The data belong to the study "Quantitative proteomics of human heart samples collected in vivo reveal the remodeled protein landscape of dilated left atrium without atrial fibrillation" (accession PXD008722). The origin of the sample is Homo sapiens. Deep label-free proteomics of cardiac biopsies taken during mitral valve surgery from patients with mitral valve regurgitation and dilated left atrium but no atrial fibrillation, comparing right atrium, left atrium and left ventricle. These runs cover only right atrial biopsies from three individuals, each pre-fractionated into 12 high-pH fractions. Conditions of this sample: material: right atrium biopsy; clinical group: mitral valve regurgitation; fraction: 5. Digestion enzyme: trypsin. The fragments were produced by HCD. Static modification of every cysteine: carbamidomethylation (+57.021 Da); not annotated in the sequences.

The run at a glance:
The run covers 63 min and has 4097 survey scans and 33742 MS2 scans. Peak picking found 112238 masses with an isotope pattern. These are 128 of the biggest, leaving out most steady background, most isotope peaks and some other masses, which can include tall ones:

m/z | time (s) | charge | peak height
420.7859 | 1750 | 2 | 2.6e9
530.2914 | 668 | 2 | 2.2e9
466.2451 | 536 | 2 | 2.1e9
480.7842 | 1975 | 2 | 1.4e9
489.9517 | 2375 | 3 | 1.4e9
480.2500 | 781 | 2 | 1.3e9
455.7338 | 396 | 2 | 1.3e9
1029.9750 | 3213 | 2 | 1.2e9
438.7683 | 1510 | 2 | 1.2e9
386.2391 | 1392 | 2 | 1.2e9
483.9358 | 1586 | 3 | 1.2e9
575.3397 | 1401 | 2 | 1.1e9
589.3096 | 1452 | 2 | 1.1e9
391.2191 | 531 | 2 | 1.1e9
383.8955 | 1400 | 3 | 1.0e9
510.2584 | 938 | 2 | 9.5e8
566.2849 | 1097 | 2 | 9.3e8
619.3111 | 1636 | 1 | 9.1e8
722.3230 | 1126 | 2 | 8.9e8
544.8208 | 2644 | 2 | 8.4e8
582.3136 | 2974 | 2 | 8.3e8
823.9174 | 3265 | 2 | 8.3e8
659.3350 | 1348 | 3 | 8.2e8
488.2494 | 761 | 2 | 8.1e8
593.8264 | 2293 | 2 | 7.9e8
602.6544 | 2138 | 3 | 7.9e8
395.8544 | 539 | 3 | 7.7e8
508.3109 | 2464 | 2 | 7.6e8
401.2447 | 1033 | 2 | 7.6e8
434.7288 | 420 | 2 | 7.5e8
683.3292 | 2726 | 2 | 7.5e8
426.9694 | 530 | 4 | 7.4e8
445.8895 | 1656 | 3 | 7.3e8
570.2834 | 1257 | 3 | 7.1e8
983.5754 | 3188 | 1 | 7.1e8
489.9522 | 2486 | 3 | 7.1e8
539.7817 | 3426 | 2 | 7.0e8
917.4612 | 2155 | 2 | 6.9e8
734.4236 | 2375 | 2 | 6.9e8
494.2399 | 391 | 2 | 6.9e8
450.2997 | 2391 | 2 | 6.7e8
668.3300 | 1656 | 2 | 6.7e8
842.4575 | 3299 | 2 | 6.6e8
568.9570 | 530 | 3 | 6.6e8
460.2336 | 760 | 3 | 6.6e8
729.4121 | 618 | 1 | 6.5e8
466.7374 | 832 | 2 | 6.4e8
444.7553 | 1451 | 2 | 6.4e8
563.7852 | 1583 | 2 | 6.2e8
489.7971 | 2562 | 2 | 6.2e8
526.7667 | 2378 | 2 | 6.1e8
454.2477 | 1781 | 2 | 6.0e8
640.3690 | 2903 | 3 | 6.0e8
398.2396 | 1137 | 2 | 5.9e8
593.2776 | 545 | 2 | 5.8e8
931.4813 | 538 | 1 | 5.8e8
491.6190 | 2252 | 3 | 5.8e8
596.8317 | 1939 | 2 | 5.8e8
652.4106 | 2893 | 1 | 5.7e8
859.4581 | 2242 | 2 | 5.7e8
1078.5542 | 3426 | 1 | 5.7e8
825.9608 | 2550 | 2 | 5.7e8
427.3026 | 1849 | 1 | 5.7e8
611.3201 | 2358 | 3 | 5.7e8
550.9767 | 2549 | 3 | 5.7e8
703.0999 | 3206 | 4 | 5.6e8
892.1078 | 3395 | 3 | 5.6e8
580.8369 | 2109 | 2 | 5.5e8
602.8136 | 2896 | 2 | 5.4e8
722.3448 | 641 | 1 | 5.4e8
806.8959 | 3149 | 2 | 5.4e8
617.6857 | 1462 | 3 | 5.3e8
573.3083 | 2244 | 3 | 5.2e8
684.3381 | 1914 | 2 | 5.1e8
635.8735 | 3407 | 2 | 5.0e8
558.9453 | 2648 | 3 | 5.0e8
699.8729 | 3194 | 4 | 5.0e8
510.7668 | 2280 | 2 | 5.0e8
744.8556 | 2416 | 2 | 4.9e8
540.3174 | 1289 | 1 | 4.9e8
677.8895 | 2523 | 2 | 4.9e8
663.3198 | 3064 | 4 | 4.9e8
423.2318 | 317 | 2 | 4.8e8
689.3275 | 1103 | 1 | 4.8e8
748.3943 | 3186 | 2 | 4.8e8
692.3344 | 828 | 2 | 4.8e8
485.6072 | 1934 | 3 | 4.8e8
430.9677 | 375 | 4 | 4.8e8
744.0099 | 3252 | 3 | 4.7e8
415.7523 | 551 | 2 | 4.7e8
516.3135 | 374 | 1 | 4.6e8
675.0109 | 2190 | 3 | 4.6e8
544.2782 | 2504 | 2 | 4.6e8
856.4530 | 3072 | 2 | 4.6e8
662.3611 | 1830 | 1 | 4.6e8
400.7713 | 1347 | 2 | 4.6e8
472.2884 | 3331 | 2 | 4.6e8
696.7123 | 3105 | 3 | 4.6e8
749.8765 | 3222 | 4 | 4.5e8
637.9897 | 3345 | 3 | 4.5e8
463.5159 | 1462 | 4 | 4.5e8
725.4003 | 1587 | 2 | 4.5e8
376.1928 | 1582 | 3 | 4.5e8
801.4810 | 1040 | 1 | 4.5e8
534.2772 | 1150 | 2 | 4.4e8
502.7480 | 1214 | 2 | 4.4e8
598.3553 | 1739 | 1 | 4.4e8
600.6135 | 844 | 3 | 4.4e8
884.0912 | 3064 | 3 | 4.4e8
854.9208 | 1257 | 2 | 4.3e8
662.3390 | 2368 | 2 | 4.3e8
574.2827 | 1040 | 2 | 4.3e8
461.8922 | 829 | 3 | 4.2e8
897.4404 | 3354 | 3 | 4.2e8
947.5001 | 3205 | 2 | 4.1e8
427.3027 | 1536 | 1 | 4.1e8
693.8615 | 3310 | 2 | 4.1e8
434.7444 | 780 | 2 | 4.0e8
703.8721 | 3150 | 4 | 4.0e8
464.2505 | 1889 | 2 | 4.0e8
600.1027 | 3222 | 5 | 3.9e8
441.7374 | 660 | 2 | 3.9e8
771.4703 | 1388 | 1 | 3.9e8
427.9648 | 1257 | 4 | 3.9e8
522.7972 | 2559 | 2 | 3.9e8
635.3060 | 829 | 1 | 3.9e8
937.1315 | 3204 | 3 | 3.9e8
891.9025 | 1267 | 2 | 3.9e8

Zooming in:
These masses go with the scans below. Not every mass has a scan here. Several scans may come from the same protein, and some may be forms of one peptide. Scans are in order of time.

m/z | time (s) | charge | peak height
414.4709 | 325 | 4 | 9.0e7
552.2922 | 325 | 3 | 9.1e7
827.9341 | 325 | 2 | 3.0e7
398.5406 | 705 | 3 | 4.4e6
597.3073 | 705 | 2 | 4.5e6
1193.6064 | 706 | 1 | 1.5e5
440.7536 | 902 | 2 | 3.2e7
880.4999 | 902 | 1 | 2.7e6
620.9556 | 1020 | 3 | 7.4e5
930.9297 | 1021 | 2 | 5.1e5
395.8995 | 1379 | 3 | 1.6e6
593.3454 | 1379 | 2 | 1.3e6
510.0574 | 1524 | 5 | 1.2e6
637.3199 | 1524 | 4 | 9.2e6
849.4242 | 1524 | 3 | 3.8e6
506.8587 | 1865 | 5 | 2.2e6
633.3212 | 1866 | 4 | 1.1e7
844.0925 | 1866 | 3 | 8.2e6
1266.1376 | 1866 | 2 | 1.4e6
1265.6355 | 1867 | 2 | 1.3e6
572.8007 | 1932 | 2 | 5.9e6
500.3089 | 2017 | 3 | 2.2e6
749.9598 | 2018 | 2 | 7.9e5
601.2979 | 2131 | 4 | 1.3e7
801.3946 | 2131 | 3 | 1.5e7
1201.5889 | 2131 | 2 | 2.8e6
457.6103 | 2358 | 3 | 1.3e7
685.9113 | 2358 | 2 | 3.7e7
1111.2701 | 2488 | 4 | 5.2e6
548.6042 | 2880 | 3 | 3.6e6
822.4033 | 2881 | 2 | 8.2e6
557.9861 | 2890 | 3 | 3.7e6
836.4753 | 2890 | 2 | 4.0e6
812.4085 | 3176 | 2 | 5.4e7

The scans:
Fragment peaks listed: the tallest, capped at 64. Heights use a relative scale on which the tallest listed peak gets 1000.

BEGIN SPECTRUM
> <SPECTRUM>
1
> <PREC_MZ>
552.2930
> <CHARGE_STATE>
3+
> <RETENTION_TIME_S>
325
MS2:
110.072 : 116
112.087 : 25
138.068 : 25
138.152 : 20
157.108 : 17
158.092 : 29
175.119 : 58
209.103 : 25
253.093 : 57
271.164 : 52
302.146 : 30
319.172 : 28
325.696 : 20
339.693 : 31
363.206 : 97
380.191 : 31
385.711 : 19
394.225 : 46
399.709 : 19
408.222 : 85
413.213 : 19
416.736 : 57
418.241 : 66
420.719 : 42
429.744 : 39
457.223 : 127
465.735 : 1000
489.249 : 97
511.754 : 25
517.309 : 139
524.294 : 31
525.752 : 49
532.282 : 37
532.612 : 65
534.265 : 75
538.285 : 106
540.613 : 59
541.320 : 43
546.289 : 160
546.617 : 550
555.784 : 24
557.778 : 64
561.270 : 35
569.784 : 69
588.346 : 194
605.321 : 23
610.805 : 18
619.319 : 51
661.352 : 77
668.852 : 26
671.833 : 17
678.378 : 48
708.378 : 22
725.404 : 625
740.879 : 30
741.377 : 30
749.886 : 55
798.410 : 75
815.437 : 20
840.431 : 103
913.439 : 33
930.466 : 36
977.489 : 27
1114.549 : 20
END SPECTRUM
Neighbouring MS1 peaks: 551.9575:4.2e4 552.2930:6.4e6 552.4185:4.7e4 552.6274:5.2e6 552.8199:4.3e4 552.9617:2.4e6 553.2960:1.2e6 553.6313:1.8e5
Top candidate: RRVEHHDHAVVSGR 99%
Source protein: Apoptosis-inducing factor 1, mitochondrial (AIFM1, O95831)
Peak annotations:
- y1+, 175.119
- y3+, 319.172
- y4+, 418.241
- y5+, 517.309
- y6+, 588.346
- y7+, 725.404
- y7++, 363.206
- y8+, 840.431
- y8++, 420.719
- y9+, 977.489
- y9++, 489.249
- y10+, 1114.549
- y10++, 557.778
- y12++, 671.833
- y13++, 749.886
- b2++, 157.108
- b4+, 541.320
- b4++, 271.164
- b5+, 678.378
- b5++, 339.693
- b6+, 815.437
- b6++, 408.222
- b7+, 930.466
- b7++, 465.735
- b8++, 534.265
- b9++, 569.784
- b10++, 619.319
- b11++, 668.852
- b13++, 740.879
- y1-NH3+, 158.092
- y3-NH3+, 302.146
- y7-NH3+, 708.378
- y13-NH3++, 741.377
- b4-NH3+, 524.294
- b5-NH3+, 661.352
- b6-NH3+, 798.410
- b6-NH3++, 399.709
- b7-NH3+, 913.439
- b7-NH3++, 457.223
- b8-NH3++, 525.752
- b9-NH3++, 561.270
- b10-NH3++, 610.805
- prec-H2O+++, 546.289
- prec-NH3+++, 546.617
- HA internal, 209.103
- HD internal, 253.093
- imm. H, 110.072
- imm. R-NH3, 112.087

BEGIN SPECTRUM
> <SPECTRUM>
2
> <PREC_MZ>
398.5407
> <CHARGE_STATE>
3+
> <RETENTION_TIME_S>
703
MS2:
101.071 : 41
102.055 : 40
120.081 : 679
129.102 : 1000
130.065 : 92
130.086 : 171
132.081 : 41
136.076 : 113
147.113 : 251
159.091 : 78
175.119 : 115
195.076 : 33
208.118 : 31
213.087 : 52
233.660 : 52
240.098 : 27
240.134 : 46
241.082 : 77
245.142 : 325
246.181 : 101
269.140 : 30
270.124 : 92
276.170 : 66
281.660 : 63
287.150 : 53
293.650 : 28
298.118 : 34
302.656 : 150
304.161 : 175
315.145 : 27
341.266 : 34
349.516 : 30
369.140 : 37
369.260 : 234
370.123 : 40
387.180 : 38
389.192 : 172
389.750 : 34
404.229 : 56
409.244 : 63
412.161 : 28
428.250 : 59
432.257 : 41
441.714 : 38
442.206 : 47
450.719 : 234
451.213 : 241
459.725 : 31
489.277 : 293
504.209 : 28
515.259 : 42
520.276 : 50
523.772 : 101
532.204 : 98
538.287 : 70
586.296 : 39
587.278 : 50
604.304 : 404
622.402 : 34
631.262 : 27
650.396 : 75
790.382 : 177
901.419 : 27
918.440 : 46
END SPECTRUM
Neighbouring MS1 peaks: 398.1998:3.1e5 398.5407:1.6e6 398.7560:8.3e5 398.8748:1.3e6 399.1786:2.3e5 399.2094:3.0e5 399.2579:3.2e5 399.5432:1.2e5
Top candidate: FKQWN[Deamidated]GKER 99%
Source protein: Apoptosis-inducing factor 1, mitochondrial (AIFM1, O95831)
Peak annotations:
- y1+, 175.119
- y2+, 304.161
- y3+, 432.257
- y4+, 489.277
- y4++, 245.142
- y5+, 604.304
- y5++, 302.656
- y6+, 790.382
- y7+, 918.440
- y7++, 459.725
- y8++, 523.772
- y8+++, 349.516
- b2+, 276.170
- b3+, 404.229
- y3-NH3++, 208.118
- y5-H2O+, 586.296
- y5-NH3+, 587.278
- y5-H2O++, 293.650
- y6-NH3++, 387.180
- y7-NH3+, 901.419
- y7-H2O++, 450.719
- y7-NH3++, 451.213
- y8-NH3++, 515.259
- QW-CO internal, 287.150
- QW internal, 315.145
- imm. Q, 101.071
- imm. E, 102.055
- imm. F, 120.081
- imm. W, 159.091

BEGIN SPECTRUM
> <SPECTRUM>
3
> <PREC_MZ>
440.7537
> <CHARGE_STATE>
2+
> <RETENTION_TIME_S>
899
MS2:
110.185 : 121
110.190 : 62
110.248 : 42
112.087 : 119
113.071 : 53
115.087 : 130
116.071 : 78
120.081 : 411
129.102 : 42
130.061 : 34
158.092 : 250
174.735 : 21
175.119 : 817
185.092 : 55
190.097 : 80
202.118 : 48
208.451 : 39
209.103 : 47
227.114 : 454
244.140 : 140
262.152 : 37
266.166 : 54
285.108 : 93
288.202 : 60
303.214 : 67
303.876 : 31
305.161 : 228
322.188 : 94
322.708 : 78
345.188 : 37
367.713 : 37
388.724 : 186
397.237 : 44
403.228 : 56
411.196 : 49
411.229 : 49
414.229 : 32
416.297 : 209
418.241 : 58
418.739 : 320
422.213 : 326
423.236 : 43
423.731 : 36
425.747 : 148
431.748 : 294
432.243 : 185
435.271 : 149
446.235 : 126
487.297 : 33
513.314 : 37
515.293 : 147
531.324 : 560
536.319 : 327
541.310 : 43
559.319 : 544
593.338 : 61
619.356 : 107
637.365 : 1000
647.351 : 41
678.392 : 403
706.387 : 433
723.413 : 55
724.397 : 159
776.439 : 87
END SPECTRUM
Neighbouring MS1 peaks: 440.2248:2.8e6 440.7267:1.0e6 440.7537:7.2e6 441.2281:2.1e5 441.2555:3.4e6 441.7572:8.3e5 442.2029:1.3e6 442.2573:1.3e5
Top candidate: SRTTLFR 99%
Source protein: Apoptosis-inducing factor 1, mitochondrial (AIFM1, O95831)
Peak annotations:
- y1+, 175.119
- y2+, 322.188
- y3+, 435.271
- y4+, 536.319
- y5+, 637.365
- y6++, 397.237
- b2+, 244.140
- b3+, 345.188
- b4+, 446.235
- b5+, 559.319
- b6+, 706.387
- y1-NH3+, 158.092
- y2-NH3+, 305.161
- y3-NH3+, 418.241
- y5-H2O+, 619.356
- y6-NH3+, 776.439
- y6-NH3++, 388.724
- b2-NH3+, 227.114
- b5-H2O+, 541.310
- a5+, 531.324
- a6+, 678.392
- prec-H2O++, 431.748
- prec-NH3++, 432.243
- imm. R-NH3, 112.087
- imm. F, 120.081

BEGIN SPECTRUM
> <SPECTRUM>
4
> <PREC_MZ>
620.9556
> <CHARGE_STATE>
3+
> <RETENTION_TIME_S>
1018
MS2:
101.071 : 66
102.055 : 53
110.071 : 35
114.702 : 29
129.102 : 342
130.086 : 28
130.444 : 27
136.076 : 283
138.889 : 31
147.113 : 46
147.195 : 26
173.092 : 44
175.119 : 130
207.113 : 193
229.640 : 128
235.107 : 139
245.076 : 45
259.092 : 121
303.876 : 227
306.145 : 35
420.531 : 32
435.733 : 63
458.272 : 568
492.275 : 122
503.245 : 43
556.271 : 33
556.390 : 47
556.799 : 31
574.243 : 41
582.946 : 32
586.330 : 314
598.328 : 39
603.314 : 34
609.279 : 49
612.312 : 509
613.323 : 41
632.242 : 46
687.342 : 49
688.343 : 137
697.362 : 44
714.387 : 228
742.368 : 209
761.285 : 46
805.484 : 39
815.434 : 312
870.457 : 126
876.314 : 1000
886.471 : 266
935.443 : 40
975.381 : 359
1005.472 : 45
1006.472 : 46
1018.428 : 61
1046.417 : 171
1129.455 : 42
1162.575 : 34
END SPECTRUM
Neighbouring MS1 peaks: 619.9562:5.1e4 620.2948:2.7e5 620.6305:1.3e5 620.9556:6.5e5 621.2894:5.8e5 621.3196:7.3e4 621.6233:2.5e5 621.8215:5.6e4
Top candidate: RGCEEEDVATQQPVSR 99%
Source protein: PGC-1 and ERR-induced regulator in muscle protein 1 (PERM1, Q5SV97)
Peak annotations:
- y1+, 175.119
- y4+, 458.272
- y4++, 229.640
- y5+, 586.330
- y6+, 714.387
- y7+, 815.434
- y8+, 886.471
- b5+, 632.242
- b6+, 761.285
- b7+, 876.314
- b8+, 975.381
- b9+, 1046.417
- y6-NH3+, 697.362
- b10-H2O+, 1129.455
- a9+, 1018.428
- AT internal, 173.092
- ED internal, 245.076
- EE internal, 259.092
- imm. Q, 101.071
- imm. E, 102.055

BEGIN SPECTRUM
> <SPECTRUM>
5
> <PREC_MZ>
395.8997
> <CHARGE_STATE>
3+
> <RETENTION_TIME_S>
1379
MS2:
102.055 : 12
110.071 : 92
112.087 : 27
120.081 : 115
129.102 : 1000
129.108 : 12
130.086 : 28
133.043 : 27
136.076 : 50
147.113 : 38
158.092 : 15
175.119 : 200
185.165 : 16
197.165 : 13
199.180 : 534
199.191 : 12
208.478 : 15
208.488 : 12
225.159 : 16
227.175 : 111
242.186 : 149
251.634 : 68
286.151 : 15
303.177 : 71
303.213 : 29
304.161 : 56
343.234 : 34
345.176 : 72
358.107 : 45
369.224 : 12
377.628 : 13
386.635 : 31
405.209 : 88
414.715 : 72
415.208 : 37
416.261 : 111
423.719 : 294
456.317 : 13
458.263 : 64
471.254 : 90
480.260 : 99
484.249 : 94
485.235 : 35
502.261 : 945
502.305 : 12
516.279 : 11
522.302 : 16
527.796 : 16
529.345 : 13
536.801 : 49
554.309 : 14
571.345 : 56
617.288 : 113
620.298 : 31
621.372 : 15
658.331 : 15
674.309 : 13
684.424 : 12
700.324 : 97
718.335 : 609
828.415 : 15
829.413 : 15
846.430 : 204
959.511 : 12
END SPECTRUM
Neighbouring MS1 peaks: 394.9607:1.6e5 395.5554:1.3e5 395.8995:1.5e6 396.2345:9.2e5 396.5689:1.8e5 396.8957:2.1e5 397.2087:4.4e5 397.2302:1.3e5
Top candidate: LLLKTDPTER 99%
Source protein: MAP kinase-activated protein kinase 3 (MAPKAPK3, Q16644)
Peak annotations:
- y1+, 175.119
- y2+, 304.161
- y3+, 405.209
- y4+, 502.261
- y4++, 251.634
- y5+, 617.288
- y6+, 718.335
- y7+, 846.430
- y7++, 423.719
- y8+, 959.511
- y8++, 480.260
- y9++, 536.801
- b2+, 227.175
- b6+, 684.424
- y1-NH3+, 158.092
- y2-H2O+, 286.151
- y4-H2O+, 484.249
- y4-NH3+, 485.235
- y6-H2O+, 700.324
- y7-H2O+, 828.415
- y7-H2O++, 414.715
- y7-NH3++, 415.208
- y8-H2O++, 471.254
- y9-H2O++, 527.796
- a2+, 199.180
- LK internal, 242.186
- LKT internal, 343.234
- KTD internal, 345.176
- LLKT internal, 456.317
- LKTD internal, 458.263
- imm. E, 102.055
- imm. R-NH3, 112.087
- y7-H2O+ isotope, 829.413

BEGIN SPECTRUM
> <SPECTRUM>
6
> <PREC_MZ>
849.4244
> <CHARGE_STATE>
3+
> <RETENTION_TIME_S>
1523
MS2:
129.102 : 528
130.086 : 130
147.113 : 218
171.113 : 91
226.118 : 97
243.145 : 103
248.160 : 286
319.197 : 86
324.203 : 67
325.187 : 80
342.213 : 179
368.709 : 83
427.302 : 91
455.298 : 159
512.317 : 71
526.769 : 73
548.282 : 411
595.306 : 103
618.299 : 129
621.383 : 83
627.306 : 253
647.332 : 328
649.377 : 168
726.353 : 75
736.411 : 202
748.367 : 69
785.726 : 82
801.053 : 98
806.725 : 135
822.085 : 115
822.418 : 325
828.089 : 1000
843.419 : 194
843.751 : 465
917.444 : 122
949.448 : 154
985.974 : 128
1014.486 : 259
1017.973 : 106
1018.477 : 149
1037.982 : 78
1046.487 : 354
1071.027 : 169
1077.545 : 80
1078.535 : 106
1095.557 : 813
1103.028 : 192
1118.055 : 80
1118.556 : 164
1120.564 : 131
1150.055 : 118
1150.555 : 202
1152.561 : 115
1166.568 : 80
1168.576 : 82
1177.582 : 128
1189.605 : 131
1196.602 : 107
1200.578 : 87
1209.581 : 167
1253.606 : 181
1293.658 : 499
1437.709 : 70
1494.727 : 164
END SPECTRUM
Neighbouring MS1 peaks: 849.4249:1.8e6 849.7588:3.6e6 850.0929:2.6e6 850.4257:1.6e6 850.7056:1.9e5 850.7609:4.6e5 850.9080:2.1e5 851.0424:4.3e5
Top candidate: KNVLGHM[Oxidation]QQGGSPTPFDRNFATK 99%
Source protein: ATP-dependent 6-phosphofructokinase, muscle type (PFKM, P08237)
Peak annotations:
- y1+, 147.113
- y2+, 248.160
- y3+, 319.197
- y6+, 736.411
- y6++, 368.709
- y9+, 1095.557
- y9++, 548.282
- y10+, 1196.602
- y11+, 1293.658
- y11++, 647.332
- y13+, 1437.709
- y14+, 1494.727
- y17++, 949.448
- y18++, 1017.973
- y19++, 1046.487
- y20++, 1103.028
- y21++, 1152.561
- y22++, 1209.581
- y22+++, 806.725
- b2+, 243.145
- b3+, 342.213
- b4+, 455.298
- b5+, 512.317
- b6+, 649.377
- b9++, 526.769
- b11+, 1166.568
- b12+, 1253.606
- b12++, 627.306
- b14++, 726.353
- b21++, 1150.055
- b22++, 1200.578
- y1-H2O+, 129.102
- y1-NH3+, 130.086
- y9-H2O+, 1077.545
- y9-NH3+, 1078.535
- y17-CH4SO++, 917.444
- y18-CH4SO++, 985.974
- y19-CH4SO++, 1014.486
- y19-NH3++, 1037.982
- y20-CH4SO++, 1071.027
- y21-CH4SO++, 1120.564
- y22-CH4SO++, 1177.582
- b2-NH3+, 226.118
- b3-H2O+, 324.203
- b12-CH4SO+, 1189.605
- b12-H2O++, 618.299
- a4+, 427.302
- a6+, 621.383
- prec-CH4SO+++, 828.089
- prec-H2O+++, 843.419
- prec-NH3+++, 843.751
- LG internal, 171.113
- y18++ isotope, 1018.477
- b21++ isotope, 1150.555

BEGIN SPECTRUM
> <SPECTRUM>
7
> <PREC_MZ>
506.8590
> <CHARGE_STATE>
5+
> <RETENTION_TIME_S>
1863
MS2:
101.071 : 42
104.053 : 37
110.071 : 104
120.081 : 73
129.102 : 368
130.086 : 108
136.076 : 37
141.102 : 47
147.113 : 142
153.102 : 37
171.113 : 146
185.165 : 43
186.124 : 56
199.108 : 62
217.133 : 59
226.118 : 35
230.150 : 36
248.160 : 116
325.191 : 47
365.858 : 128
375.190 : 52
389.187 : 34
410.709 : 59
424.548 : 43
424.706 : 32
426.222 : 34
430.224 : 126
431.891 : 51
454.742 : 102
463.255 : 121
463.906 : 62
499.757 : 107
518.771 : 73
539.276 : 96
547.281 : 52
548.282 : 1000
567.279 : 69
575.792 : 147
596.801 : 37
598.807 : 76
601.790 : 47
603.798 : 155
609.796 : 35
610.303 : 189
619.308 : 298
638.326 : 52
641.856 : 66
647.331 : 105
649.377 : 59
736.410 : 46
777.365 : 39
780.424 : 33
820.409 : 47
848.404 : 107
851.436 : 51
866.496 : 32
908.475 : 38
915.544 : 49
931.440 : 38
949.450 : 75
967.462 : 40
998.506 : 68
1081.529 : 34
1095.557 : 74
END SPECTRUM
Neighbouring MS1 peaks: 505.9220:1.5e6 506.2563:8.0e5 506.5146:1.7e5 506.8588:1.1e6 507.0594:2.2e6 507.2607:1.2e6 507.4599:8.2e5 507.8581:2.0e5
Against scan 6, the neutral mass is about 15.99 Da lighter. Recurring here: that scan's b6+, y1+, y2+, y6+, y9+, y9++ and y11++. Shifted by that mass, divided by the ion's charge: scan 6's b9++ to 518.771, b12++ to 619.308.
Top candidate: KNVLGHMQQGGSPTPFDRNFATK 99%
Source protein: ATP-dependent 6-phosphofructokinase, muscle type (PFKM, P08237)
Peak annotations:
- y1+, 147.113
- y2+, 248.160
- y6+, 736.410
- y7+, 851.436
- y7++, 426.222
- y8+, 998.506
- y8++, 499.757
- y9+, 1095.557
- y9++, 548.282
- y9+++, 365.858
- y10++, 598.807
- y11++, 647.331
- y11+++, 431.891
- b6+, 649.377
- b6++, 325.191
- b6+++, 217.133
- b7+, 780.424
- b8+, 908.475
- b8++, 454.742
- b9++, 518.771
- b10++, 547.281
- b11++, 575.792
- b12++, 619.308
- y1-H2O+, 129.102
- y1-NH3+, 130.086
- y2-H2O+, 230.150
- y9-H2O++, 539.276
- y11-H2O++, 638.326
- b2-NH3+, 226.118
- b11-NH3++, 567.279
- b12-H2O++, 610.303
- b18-NH3++, 967.462
- LG internal, 171.113
- PT internal, 199.108
- PFDRNF internal, 777.365
- imm. Q, 101.071
- imm. M, 104.053
- imm. H, 110.071
- imm. F, 120.081

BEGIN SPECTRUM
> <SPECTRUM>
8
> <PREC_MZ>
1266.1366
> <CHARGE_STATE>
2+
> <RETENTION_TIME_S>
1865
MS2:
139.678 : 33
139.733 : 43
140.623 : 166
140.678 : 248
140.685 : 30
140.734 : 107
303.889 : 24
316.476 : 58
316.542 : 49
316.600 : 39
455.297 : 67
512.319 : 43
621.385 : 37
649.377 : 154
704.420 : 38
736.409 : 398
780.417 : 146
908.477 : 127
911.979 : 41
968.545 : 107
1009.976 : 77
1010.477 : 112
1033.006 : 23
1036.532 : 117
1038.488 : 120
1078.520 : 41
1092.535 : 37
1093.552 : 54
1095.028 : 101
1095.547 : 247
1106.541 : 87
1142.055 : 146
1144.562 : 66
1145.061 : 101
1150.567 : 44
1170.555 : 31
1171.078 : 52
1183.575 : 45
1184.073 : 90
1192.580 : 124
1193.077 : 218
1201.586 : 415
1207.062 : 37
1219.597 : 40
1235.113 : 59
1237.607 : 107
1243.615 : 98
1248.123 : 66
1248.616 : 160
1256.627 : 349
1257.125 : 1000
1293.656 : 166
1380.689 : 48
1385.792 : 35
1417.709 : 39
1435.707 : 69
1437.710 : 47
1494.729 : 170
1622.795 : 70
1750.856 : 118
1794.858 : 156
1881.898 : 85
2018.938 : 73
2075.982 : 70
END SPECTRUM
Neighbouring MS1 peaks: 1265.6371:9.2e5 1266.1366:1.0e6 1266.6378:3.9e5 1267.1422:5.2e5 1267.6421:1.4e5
Top candidate: KNVLGHMQQGGSPTPFDRNFATK isolated at M+1 99%
Source protein: ATP-dependent 6-phosphofructokinase, muscle type (PFKM, P08237)
Peak annotations:
- y6+, 736.409
- y9+, 1095.547
- y11+, 1293.656
- y12+, 1380.689
- y13+, 1437.710
- y14+, 1494.729
- y15+, 1622.795
- y16+, 1750.856
- y17+, 1881.898
- y18+, 2018.938
- y18++, 1009.976
- y19+, 2075.982
- y19++, 1038.488
- y20++, 1095.028
- y21++, 1144.562
- y22++, 1201.586
- b4+, 455.297
- b5+, 512.319
- b6+, 649.377
- b7+, 780.417
- b8+, 908.477
- b9+, 1036.532
- b10+, 1093.552
- b11+, 1150.567
- b12+, 1237.607
- b14+, 1435.707
- b17+, 1794.858
- b19++, 1033.006
- b20++, 1106.541
- b21++, 1142.055
- b22++, 1192.580
- y9-NH3+, 1078.520
- y22-NH3++, 1193.077
- b12-H2O+, 1219.597
- b14-H2O+, 1417.709
- b22-H2O++, 1183.575
- b22-NH3++, 1184.073
- a6+, 621.385
- prec-H2O++, 1256.627
- prec-NH3++, 1257.125
- y18++ isotope, 1010.477
- y21++ isotope, 1145.061

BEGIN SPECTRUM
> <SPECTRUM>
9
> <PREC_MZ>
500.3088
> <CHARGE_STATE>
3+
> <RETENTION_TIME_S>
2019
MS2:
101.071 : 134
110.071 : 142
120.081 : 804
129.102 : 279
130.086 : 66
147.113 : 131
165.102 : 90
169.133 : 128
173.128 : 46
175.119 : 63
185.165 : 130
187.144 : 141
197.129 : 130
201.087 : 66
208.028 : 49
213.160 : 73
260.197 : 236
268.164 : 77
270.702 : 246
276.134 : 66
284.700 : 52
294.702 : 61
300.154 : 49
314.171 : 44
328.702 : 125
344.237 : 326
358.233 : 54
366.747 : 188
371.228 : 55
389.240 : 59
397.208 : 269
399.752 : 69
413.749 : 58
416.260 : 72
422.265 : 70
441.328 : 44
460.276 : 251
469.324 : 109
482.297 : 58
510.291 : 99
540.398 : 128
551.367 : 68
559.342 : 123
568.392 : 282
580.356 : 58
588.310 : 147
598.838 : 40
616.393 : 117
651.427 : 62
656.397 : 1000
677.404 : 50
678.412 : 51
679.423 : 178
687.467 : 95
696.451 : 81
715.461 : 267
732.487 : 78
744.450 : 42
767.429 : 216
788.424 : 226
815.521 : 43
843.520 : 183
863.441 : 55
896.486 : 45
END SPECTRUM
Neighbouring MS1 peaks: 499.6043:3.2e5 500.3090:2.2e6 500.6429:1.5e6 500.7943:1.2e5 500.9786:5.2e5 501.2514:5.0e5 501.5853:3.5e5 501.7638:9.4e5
Top candidate: KRALVFQPVAELK 99%
Source protein: ATP-dependent 6-phosphofructokinase, muscle type (PFKM, P08237)
Peak annotations:
- y1+, 147.113
- y2+, 260.197
- y3+, 389.240
- y4+, 460.276
- y5+, 559.342
- y6+, 656.397
- y6++, 328.702
- b4+, 469.324
- b5+, 568.392
- b5++, 284.700
- b6+, 715.461
- b6++, 358.233
- b7+, 843.520
- b7++, 422.265
- y1-H2O+, 129.102
- y1-NH3+, 130.086
- y3-H2O+, 371.228
- y7-NH3+, 767.429
- b5-NH3+, 551.367
- b7-NH3++, 413.749
- a4+, 441.328
- a5+, 540.398
- a6+, 687.467
- a7+, 815.521
- PV-CO internal, 169.133
- LV-CO internal, 185.165
- PV internal, 197.129
- AE internal, 201.087
- LV internal, 213.160
- PVA internal, 268.164
- FQ internal, 276.134
- VAE internal, 300.154
- AEL internal, 314.171
- PVAE internal, 397.208
- PVAEL internal, 510.291
- imm. Q, 101.071
- imm. F, 120.081

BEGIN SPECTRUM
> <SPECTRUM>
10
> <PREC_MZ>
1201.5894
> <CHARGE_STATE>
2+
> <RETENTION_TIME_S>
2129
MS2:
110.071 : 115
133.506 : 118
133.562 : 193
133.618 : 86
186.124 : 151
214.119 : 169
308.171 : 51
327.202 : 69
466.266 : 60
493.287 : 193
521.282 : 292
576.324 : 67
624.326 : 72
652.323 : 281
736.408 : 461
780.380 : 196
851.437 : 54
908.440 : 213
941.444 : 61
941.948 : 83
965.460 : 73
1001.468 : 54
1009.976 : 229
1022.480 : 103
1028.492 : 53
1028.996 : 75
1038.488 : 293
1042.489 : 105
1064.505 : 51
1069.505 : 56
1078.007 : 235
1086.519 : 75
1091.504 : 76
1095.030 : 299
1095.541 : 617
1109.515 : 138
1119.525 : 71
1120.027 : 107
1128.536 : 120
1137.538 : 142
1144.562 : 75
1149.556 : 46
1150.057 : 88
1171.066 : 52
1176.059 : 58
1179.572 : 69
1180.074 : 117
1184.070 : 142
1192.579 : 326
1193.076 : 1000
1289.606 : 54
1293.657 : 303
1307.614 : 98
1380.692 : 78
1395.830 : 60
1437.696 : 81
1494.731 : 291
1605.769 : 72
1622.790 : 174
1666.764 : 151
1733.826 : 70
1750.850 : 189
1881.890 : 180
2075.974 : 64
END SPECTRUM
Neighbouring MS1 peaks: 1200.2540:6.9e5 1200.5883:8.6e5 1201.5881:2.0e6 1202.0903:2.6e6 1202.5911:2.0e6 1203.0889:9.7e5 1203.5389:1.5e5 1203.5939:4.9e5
Against scan 7, the neutral mass is about 128.09 Da lighter. Recurring here: scan 7's y6+ and y7+. Moved by the same mass: scan 7's b6+ to 521.282 (b5+ here), b7+ to 652.323 (b6+ here), b8+ to 780.380 (b7+ here).
Top candidate: NVLGHMQQGGSPTPFDRNFATK 99%
Source protein: ATP-dependent 6-phosphofructokinase, muscle type (PFKM, P08237)
Peak annotations:
- y4+, 466.266
- y6+, 736.408
- y7+, 851.437
- y11+, 1293.657
- y12+, 1380.692
- y14+, 1494.731
- y15+, 1622.790
- y16+, 1750.850
- y17+, 1881.890
- y17++, 941.444
- y18++, 1009.976
- y19+, 2075.974
- y19++, 1038.488
- y20++, 1095.030
- y21++, 1144.562
- b2+, 214.119
- b3+, 327.202
- b5+, 521.282
- b6+, 652.323
- b7+, 780.380
- b8+, 908.440
- b9+, 965.460
- b10+, 1022.480
- b11+, 1109.515
- b13+, 1307.614
- b16+, 1666.764
- b19++, 1042.489
- b20++, 1078.007
- b21++, 1128.536
- y10-NH3+, 1179.572
- y15-NH3+, 1605.769
- y16-NH3+, 1733.826
- y18-NH3++, 1001.468
- y20-NH3++, 1086.519
- b11-H2O+, 1091.504
- b13-H2O+, 1289.606
- b20-NH3++, 1069.505
- b21-H2O++, 1119.525
- b21-NH3++, 1120.027
- a2+, 186.124
- a5+, 493.287
- a6+, 624.326
- prec-H2O++, 1192.579
- prec-NH3++, 1193.076
- LGH internal, 308.171
- imm. H, 110.071
- y17++ isotope, 941.948
- y20++ isotope, 1095.541

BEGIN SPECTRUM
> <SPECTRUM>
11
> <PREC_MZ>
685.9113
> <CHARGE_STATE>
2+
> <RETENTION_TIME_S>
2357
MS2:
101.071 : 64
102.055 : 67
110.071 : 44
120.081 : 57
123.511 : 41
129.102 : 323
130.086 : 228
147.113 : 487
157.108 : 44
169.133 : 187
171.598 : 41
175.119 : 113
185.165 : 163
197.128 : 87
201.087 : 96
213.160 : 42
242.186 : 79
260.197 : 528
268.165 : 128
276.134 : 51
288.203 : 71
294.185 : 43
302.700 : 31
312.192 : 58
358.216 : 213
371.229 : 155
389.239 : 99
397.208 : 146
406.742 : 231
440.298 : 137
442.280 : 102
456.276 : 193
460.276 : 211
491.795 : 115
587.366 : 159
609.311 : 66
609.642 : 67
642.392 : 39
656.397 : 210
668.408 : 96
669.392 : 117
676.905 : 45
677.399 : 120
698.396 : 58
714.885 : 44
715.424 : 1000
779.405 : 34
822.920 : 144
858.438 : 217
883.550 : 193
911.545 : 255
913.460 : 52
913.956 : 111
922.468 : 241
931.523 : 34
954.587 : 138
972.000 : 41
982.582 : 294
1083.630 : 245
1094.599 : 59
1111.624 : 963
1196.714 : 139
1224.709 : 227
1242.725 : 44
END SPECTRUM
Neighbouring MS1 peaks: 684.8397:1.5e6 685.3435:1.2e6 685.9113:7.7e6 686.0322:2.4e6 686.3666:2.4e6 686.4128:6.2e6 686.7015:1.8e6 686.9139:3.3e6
Relative to scan 9, this peptide measures about 128.10 Da lighter. The peaks in common include scan 9's y1+, y2+, y3+, y4+ and y6+. Shifted by that mass, divided by the ion's charge: that scan's b5+ to 440.298 (b4+ here), b6+ to 587.366 (b5+ here), b7+ to 715.424 (b6+ here), b7++ to 358.216 (b6++ here).
Top candidate: RALVFQPVAELK 99%
Source protein: ATP-dependent 6-phosphofructokinase, muscle type (PFKM, P08237)
Peak annotations:
- y1+, 147.113
- y2+, 260.197
- y3+, 389.239
- y4+, 460.276
- y6+, 656.397
- y8+, 931.523
- b4+, 440.298
- b5+, 587.366
- b6+, 715.424
- b6++, 358.216
- b7++, 406.742
- b8+, 911.545
- b8++, 456.276
- b9+, 982.582
- b9++, 491.795
- b10+, 1111.624
- b11+, 1224.709
- y1-H2O+, 129.102
- y1-NH3+, 130.086
- y2-H2O+, 242.186
- y3-H2O+, 371.229
- b6-NH3+, 698.396
- b10-NH3+, 1094.599
- a8+, 883.550
- a9+, 954.587
- a10+, 1083.630
- a11+, 1196.714
- prec-H2O++, 676.905
- prec-NH3++, 677.399
- PV-CO internal, 169.133
- LV-CO internal, 185.165
- PV internal, 197.128
- AE internal, 201.087
- LV internal, 213.160
- PVA internal, 268.165
- FQ internal, 276.134
- PVAE internal, 397.208
- imm. Q, 101.071
- imm. E, 102.055
- imm. F, 120.081

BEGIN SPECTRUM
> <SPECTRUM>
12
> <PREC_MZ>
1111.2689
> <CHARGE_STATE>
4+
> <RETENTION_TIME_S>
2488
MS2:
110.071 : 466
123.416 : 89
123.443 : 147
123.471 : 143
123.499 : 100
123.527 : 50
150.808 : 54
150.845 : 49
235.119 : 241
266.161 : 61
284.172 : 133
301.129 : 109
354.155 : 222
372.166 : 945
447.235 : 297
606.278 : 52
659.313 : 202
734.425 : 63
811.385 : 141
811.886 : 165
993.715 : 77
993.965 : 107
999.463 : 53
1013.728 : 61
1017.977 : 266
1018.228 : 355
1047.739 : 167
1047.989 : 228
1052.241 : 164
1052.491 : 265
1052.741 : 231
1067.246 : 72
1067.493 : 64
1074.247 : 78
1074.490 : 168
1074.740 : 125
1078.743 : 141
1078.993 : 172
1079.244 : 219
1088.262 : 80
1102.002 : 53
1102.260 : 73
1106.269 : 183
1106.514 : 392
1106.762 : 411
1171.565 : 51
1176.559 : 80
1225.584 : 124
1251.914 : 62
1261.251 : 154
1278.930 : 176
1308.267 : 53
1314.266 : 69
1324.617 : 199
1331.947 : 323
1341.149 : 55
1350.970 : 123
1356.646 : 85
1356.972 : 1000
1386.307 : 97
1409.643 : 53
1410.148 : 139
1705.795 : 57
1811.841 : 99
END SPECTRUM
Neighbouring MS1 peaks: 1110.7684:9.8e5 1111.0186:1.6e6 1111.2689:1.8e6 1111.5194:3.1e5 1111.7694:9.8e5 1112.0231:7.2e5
Top candidate: AYHPHCFTCVVCARPLEGTSFIVDQANRPHCVPDYHK isolated at M+3 35% or AYHPHCFTCVVCARPLEGTSFIVDQAN[Deamidated]RPHCVPDYHK isolated at M+2 15%
The extra dalton could be deamidation or an isotope peak.
Source protein: Zyxin (ZYX, Q15942), if the peptide is right
Peak annotations (first sequence):
- y2+, 284.172
- y3+, 447.235
- y5+, 659.313
- y13++, 811.385
- b3+, 372.166
- b5+, 606.278
- b24++, 1409.643
- y2-H2O+, 266.161
- b3-H2O+, 354.155
- prec-NH3++++, 1106.269
- imm. H, 110.071
- y13++ isotope, 811.886
- prec-NH3++++ isotope, 1106.514
- prec-NH3++++ 2nd isotope, 1106.762
- b24++ isotope, 1410.148

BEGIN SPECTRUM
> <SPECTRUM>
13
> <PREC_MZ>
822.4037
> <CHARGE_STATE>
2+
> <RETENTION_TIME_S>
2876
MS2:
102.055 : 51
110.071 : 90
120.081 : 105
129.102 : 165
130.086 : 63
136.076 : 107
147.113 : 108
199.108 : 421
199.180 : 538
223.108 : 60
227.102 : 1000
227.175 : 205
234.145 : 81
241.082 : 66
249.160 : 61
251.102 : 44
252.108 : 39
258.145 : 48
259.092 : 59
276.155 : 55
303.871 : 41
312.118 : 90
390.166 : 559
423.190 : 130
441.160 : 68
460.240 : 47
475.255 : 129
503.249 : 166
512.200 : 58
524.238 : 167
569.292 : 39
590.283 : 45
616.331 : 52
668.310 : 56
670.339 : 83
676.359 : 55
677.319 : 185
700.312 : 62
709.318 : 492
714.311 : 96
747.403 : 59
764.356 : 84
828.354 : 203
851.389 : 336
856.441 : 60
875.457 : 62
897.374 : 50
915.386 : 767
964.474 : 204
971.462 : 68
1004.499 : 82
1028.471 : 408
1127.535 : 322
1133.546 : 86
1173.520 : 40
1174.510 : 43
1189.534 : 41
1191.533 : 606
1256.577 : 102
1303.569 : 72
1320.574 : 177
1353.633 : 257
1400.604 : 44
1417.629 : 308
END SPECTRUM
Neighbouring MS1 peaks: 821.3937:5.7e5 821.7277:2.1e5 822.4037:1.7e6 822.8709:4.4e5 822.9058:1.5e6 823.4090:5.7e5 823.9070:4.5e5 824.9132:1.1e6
Top candidate: ILPEYLSNW[Trp->Kynurenin]TM[Oxidation]EK 90%
Source protein: Apoptosis-inducing factor 1, mitochondrial (AIFM1, O95831)
Peak annotations:
- y1+, 147.113
- y2+, 276.155
- y3+, 423.190
- y4+, 524.238
- y5+, 714.311
- y6+, 828.354
- y7+, 915.386
- y8+, 1028.471
- y9+, 1191.533
- y10+, 1320.574
- y11+, 1417.629
- y11++, 709.318
- b2+, 227.175
- b5+, 616.331
- y1-H2O+, 129.102
- y1-NH3+, 130.086
- y2-H2O+, 258.145
- y4-CH4SO+, 460.240
- y6-CH4SO+, 764.356
- y7-CH4SO+, 851.389
- y7-H2O+, 897.374
- y8-CH4SO+, 964.474
- y9-CH4SO+, 1127.535
- y9-H2O+, 1173.520
- y9-NH3+, 1174.510
- y10-CH4SO+, 1256.577
- y11-CH4SO+, 1353.633
- y11-NH3+, 1400.604
- y11-CH4SO++, 677.319
- y11-H2O++, 700.312
- a2+, 199.180
- PE-CO internal, 199.108
- PE internal, 227.102
- PEY internal, 390.166
- LPEY internal, 503.249
- PEYLS internal, 590.283
- imm. E, 102.055
- imm. Y, 136.076

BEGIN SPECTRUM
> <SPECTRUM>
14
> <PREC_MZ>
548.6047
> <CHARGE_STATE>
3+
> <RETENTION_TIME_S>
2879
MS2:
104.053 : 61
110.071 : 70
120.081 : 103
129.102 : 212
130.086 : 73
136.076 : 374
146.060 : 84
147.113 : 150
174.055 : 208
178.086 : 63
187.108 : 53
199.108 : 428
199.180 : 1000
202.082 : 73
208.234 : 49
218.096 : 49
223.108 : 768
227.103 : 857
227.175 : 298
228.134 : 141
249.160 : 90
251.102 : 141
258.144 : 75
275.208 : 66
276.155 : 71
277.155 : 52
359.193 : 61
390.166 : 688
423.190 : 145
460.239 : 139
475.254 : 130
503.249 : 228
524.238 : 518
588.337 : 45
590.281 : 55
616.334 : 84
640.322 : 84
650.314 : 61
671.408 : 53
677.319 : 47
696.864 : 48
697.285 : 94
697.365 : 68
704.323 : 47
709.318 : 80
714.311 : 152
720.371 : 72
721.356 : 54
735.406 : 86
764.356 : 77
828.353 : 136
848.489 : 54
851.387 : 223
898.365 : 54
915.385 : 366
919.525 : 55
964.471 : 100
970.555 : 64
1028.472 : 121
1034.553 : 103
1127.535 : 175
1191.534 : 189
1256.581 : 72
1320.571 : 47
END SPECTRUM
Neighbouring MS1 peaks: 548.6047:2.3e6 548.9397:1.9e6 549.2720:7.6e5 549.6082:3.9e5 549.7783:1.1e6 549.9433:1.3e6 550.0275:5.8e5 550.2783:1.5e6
Same neutral mass as scan 13, in a different charge state and at about the same time. Recurring here: scan 13's y4+, y5+, y6+, y7+, y8+, y9+, y10+ and y11++.
Top candidate: ILPEYLSNW[Trp->Kynurenin]TM[Oxidation]EK 90%
Source protein: Apoptosis-inducing factor 1, mitochondrial (AIFM1, O95831)
Peak annotations:
- y1+, 147.113
- y2+, 276.155
- y3+, 423.190
- y4+, 524.238
- y5+, 714.311
- y6+, 828.353
- y7+, 915.385
- y8+, 1028.472
- y9+, 1191.534
- y10+, 1320.571
- y11++, 709.318
- b2+, 227.175
- b5+, 616.334
- y1-H2O+, 129.102
- y1-NH3+, 130.086
- y2-H2O+, 258.144
- y3-CH4SO+, 359.193
- y4-CH4SO+, 460.239
- y5-CH4SO+, 650.314
- y5-NH3+, 697.285
- y6-CH4SO+, 764.356
- y7-CH4SO+, 851.387
- y7-NH3+, 898.365
- y8-CH4SO+, 964.471
- y9-CH4SO+, 1127.535
- y10-CH4SO+, 1256.581
- y11-CH4SO++, 677.319
- a2+, 199.180
- a5+, 588.337
- PEY internal, 390.166
- LPEY internal, 503.249
- PEYLS internal, 590.281
- PEYLSN internal, 704.323
- imm. M, 104.053
- imm. Y, 136.076

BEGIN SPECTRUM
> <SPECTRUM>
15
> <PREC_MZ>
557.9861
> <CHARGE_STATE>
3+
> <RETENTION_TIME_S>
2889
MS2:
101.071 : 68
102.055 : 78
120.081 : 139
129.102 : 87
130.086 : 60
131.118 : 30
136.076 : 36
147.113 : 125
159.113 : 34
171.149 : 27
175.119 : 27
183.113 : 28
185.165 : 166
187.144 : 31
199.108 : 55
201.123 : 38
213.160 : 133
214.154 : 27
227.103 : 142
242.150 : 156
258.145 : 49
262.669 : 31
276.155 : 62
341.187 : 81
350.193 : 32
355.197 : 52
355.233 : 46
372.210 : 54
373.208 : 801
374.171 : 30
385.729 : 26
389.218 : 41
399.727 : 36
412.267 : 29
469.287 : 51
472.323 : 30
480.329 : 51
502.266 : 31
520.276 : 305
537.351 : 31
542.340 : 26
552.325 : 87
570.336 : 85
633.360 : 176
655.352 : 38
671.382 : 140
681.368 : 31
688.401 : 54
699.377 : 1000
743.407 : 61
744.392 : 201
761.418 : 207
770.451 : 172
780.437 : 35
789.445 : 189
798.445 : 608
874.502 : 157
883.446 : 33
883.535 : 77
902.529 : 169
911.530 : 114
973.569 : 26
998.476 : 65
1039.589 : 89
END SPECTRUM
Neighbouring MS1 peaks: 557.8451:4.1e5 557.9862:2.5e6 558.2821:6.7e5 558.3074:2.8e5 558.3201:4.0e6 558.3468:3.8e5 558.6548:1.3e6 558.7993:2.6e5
Top candidate: ARALGTEVIQLFPEK 99%
Source protein: Apoptosis-inducing factor 1, mitochondrial (AIFM1, O95831)
Peak annotations:
- y1+, 147.113
- y2+, 276.155
- y3+, 373.208
- y4+, 520.276
- y5+, 633.360
- y6+, 761.418
- y7+, 874.502
- y8+, 973.569
- b4+, 412.267
- b5+, 469.287
- b6+, 570.336
- b7+, 699.377
- b7++, 350.193
- b8+, 798.445
- b8++, 399.727
- b9+, 911.530
- b10+, 1039.589
- y1-H2O+, 129.102
- y1-NH3+, 130.086
- y2-H2O+, 258.145
- y3-H2O+, 355.197
- y4-H2O+, 502.266
- y6-H2O+, 743.407
- y6-NH3+, 744.392
- y6-H2O++, 372.210
- b6-H2O+, 552.325
- b7-H2O+, 681.368
- b7-H2O++, 341.187
- b8-H2O+, 780.437
- a6+, 542.340
- a7+, 671.382
- a8+, 770.451
- a9+, 883.535
- PE-CO internal, 199.108
- IQ-CO internal, 214.154
- PE internal, 227.103
- IQ internal, 242.150
- IQL internal, 355.233
- FPE internal, 374.171
- QLF internal, 389.218
- imm. Q, 101.071
- imm. E, 102.055
- imm. F, 120.081
Further peaks fit a co-eluting peptide: VLITTDLLAR [z=2] - y1+ 175.119, b2+ 213.160, y4+ 472.323, y6+ 688.401, y7+ 789.445, y8+ 902.529

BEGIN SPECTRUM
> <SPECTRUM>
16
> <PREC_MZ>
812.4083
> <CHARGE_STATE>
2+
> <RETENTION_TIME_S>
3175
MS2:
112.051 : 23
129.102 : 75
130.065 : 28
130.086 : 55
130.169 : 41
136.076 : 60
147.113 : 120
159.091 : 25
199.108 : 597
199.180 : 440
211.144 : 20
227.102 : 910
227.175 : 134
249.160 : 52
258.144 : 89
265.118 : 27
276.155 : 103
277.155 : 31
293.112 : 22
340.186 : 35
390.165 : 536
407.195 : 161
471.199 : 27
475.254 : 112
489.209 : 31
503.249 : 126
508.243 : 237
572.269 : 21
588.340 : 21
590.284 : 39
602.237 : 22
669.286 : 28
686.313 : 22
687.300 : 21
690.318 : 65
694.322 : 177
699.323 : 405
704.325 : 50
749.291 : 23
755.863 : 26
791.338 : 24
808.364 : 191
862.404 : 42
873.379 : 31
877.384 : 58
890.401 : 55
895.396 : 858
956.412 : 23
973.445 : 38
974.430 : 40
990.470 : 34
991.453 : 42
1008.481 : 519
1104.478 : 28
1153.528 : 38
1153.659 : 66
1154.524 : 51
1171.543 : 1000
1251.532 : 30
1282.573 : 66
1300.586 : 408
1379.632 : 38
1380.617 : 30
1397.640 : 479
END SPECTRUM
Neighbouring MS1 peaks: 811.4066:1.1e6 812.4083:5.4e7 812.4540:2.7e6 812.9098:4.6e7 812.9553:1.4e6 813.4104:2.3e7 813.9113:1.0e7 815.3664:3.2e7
Relative to scan 14, the neutral mass is about 19.99 Da lighter. Shared peaks include that scan's b2+, y1+ and y2+. Shifted by that mass: scan 14's y5+ to 694.322, y6+ to 808.364, y7+ to 895.396, y8+ to 1008.481, y9+ to 1171.543.
Top candidate: ILPEYLSNWTMEK 99%
Source protein: Apoptosis-inducing factor 1, mitochondrial (AIFM1, O95831)
Peak annotations:
- y1+, 147.113
- y2+, 276.155
- y3+, 407.195
- y4+, 508.243
- y5+, 694.322
- y6+, 808.364
- y7+, 895.396
- y8+, 1008.481
- y9+, 1171.543
- y10+, 1300.586
- y11+, 1397.640
- y11++, 699.323
- y12++, 755.863
- b2+, 227.175
- y1-H2O+, 129.102
- y1-NH3+, 130.086
- y2-H2O+, 258.144
- y3-NH3+, 390.165
- y6-NH3+, 791.338
- y7-H2O+, 877.384
- y8-H2O+, 990.470
- y8-NH3+, 991.453
- y9-H2O+, 1153.528
- y9-NH3+, 1154.524
- y10-H2O+, 1282.573
- y11-H2O+, 1379.632
- y11-NH3+, 1380.617
- y11-H2O++, 690.318
- a2+, 199.180
- PE-CO internal, 199.108
- LP internal, 211.144
- PE internal, 227.102
- YL-CO internal, 249.160
- EY-CO internal, 265.118
- YL internal, 277.155
- EY internal, 293.112
- LPE internal, 340.186
- SNWT internal, 489.209
- LPEY internal, 503.249
- PEYLS internal, 590.284
- PEYLSN internal, 704.325
- imm. Y, 136.076
- imm. W, 159.091

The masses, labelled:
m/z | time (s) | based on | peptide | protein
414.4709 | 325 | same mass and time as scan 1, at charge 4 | RRVEHHDHAVVSGR | AIFM1
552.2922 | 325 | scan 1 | RRVEHHDHAVVSGR | AIFM1
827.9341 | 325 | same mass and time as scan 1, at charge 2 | RRVEHHDHAVVSGR | AIFM1
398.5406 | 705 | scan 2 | FKQWN[Deamidated]GKER | AIFM1
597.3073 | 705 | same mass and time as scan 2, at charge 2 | FKQWN[Deamidated]GKER | AIFM1
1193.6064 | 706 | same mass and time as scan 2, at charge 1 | FKQWN[Deamidated]GKER | AIFM1
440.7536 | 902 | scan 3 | SRTTLFR | AIFM1
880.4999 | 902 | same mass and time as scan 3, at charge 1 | SRTTLFR | AIFM1
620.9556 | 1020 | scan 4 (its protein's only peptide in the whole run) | RGCEEEDVATQQPVSR | PERM1 (rests on one peptide)
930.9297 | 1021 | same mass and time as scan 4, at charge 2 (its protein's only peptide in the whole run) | RGCEEEDVATQQPVSR | PERM1 (rests on one peptide)
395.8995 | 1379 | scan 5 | LLLKTDPTER | MAPKAPK3
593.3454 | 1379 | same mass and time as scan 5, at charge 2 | LLLKTDPTER | MAPKAPK3
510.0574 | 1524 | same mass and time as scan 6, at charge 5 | KNVLGHM[Oxidation]QQGGSPTPFDRNFATK | PFKM
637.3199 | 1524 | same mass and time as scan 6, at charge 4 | KNVLGHM[Oxidation]QQGGSPTPFDRNFATK | PFKM
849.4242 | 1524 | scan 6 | KNVLGHM[Oxidation]QQGGSPTPFDRNFATK | PFKM
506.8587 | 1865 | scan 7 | KNVLGHMQQGGSPTPFDRNFATK | PFKM
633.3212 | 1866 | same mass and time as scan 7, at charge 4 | KNVLGHMQQGGSPTPFDRNFATK | PFKM
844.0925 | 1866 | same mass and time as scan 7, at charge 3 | KNVLGHMQQGGSPTPFDRNFATK | PFKM
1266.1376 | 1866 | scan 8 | KNVLGHMQQGGSPTPFDRNFATK isolated at M+1 | PFKM
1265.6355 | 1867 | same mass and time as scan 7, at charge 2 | KNVLGHMQQGGSPTPFDRNFATK | PFKM
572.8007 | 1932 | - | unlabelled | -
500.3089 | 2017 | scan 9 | KRALVFQPVAELK | PFKM
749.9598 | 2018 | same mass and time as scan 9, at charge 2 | KRALVFQPVAELK | PFKM
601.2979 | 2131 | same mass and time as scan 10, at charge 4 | NVLGHMQQGGSPTPFDRNFATK | PFKM
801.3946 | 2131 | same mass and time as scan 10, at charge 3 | NVLGHMQQGGSPTPFDRNFATK | PFKM
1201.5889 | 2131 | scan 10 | NVLGHMQQGGSPTPFDRNFATK | PFKM
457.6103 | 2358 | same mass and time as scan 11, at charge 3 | RALVFQPVAELK | PFKM
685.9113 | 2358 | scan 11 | RALVFQPVAELK | PFKM
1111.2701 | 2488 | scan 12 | AYHPHCFTCVVCARPLEGTSFIVDQANRPHCVPDYHK isolated at M+3 (only a guess) | ZYX, if the peptide is right
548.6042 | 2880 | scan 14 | ILPEYLSNW[Trp->Kynurenin]TM[Oxidation]EK | AIFM1
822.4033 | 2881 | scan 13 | ILPEYLSNW[Trp->Kynurenin]TM[Oxidation]EK | AIFM1
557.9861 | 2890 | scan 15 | ARALGTEVIQLFPEK | AIFM1
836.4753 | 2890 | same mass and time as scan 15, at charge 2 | ARALGTEVIQLFPEK | AIFM1
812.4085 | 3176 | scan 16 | ILPEYLSNWTMEK | AIFM1

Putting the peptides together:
- Scans 1, 2, 3, 13, 14, 15 and 16: 5 peptides of Apoptosis-inducing factor 1, mitochondrial (AIFM1, O95831). These scans cover residues 193-201, 279-285, 323-337, 343-355 and 450-463 of its 613 residues.
- Scans 6, 7, 8, 9, 10 and 11: 4 peptides of ATP-dependent 6-phosphofructokinase, muscle type (PFKM, P08237). These scans cover residues 656-678 and 715-727 of its 780 residues.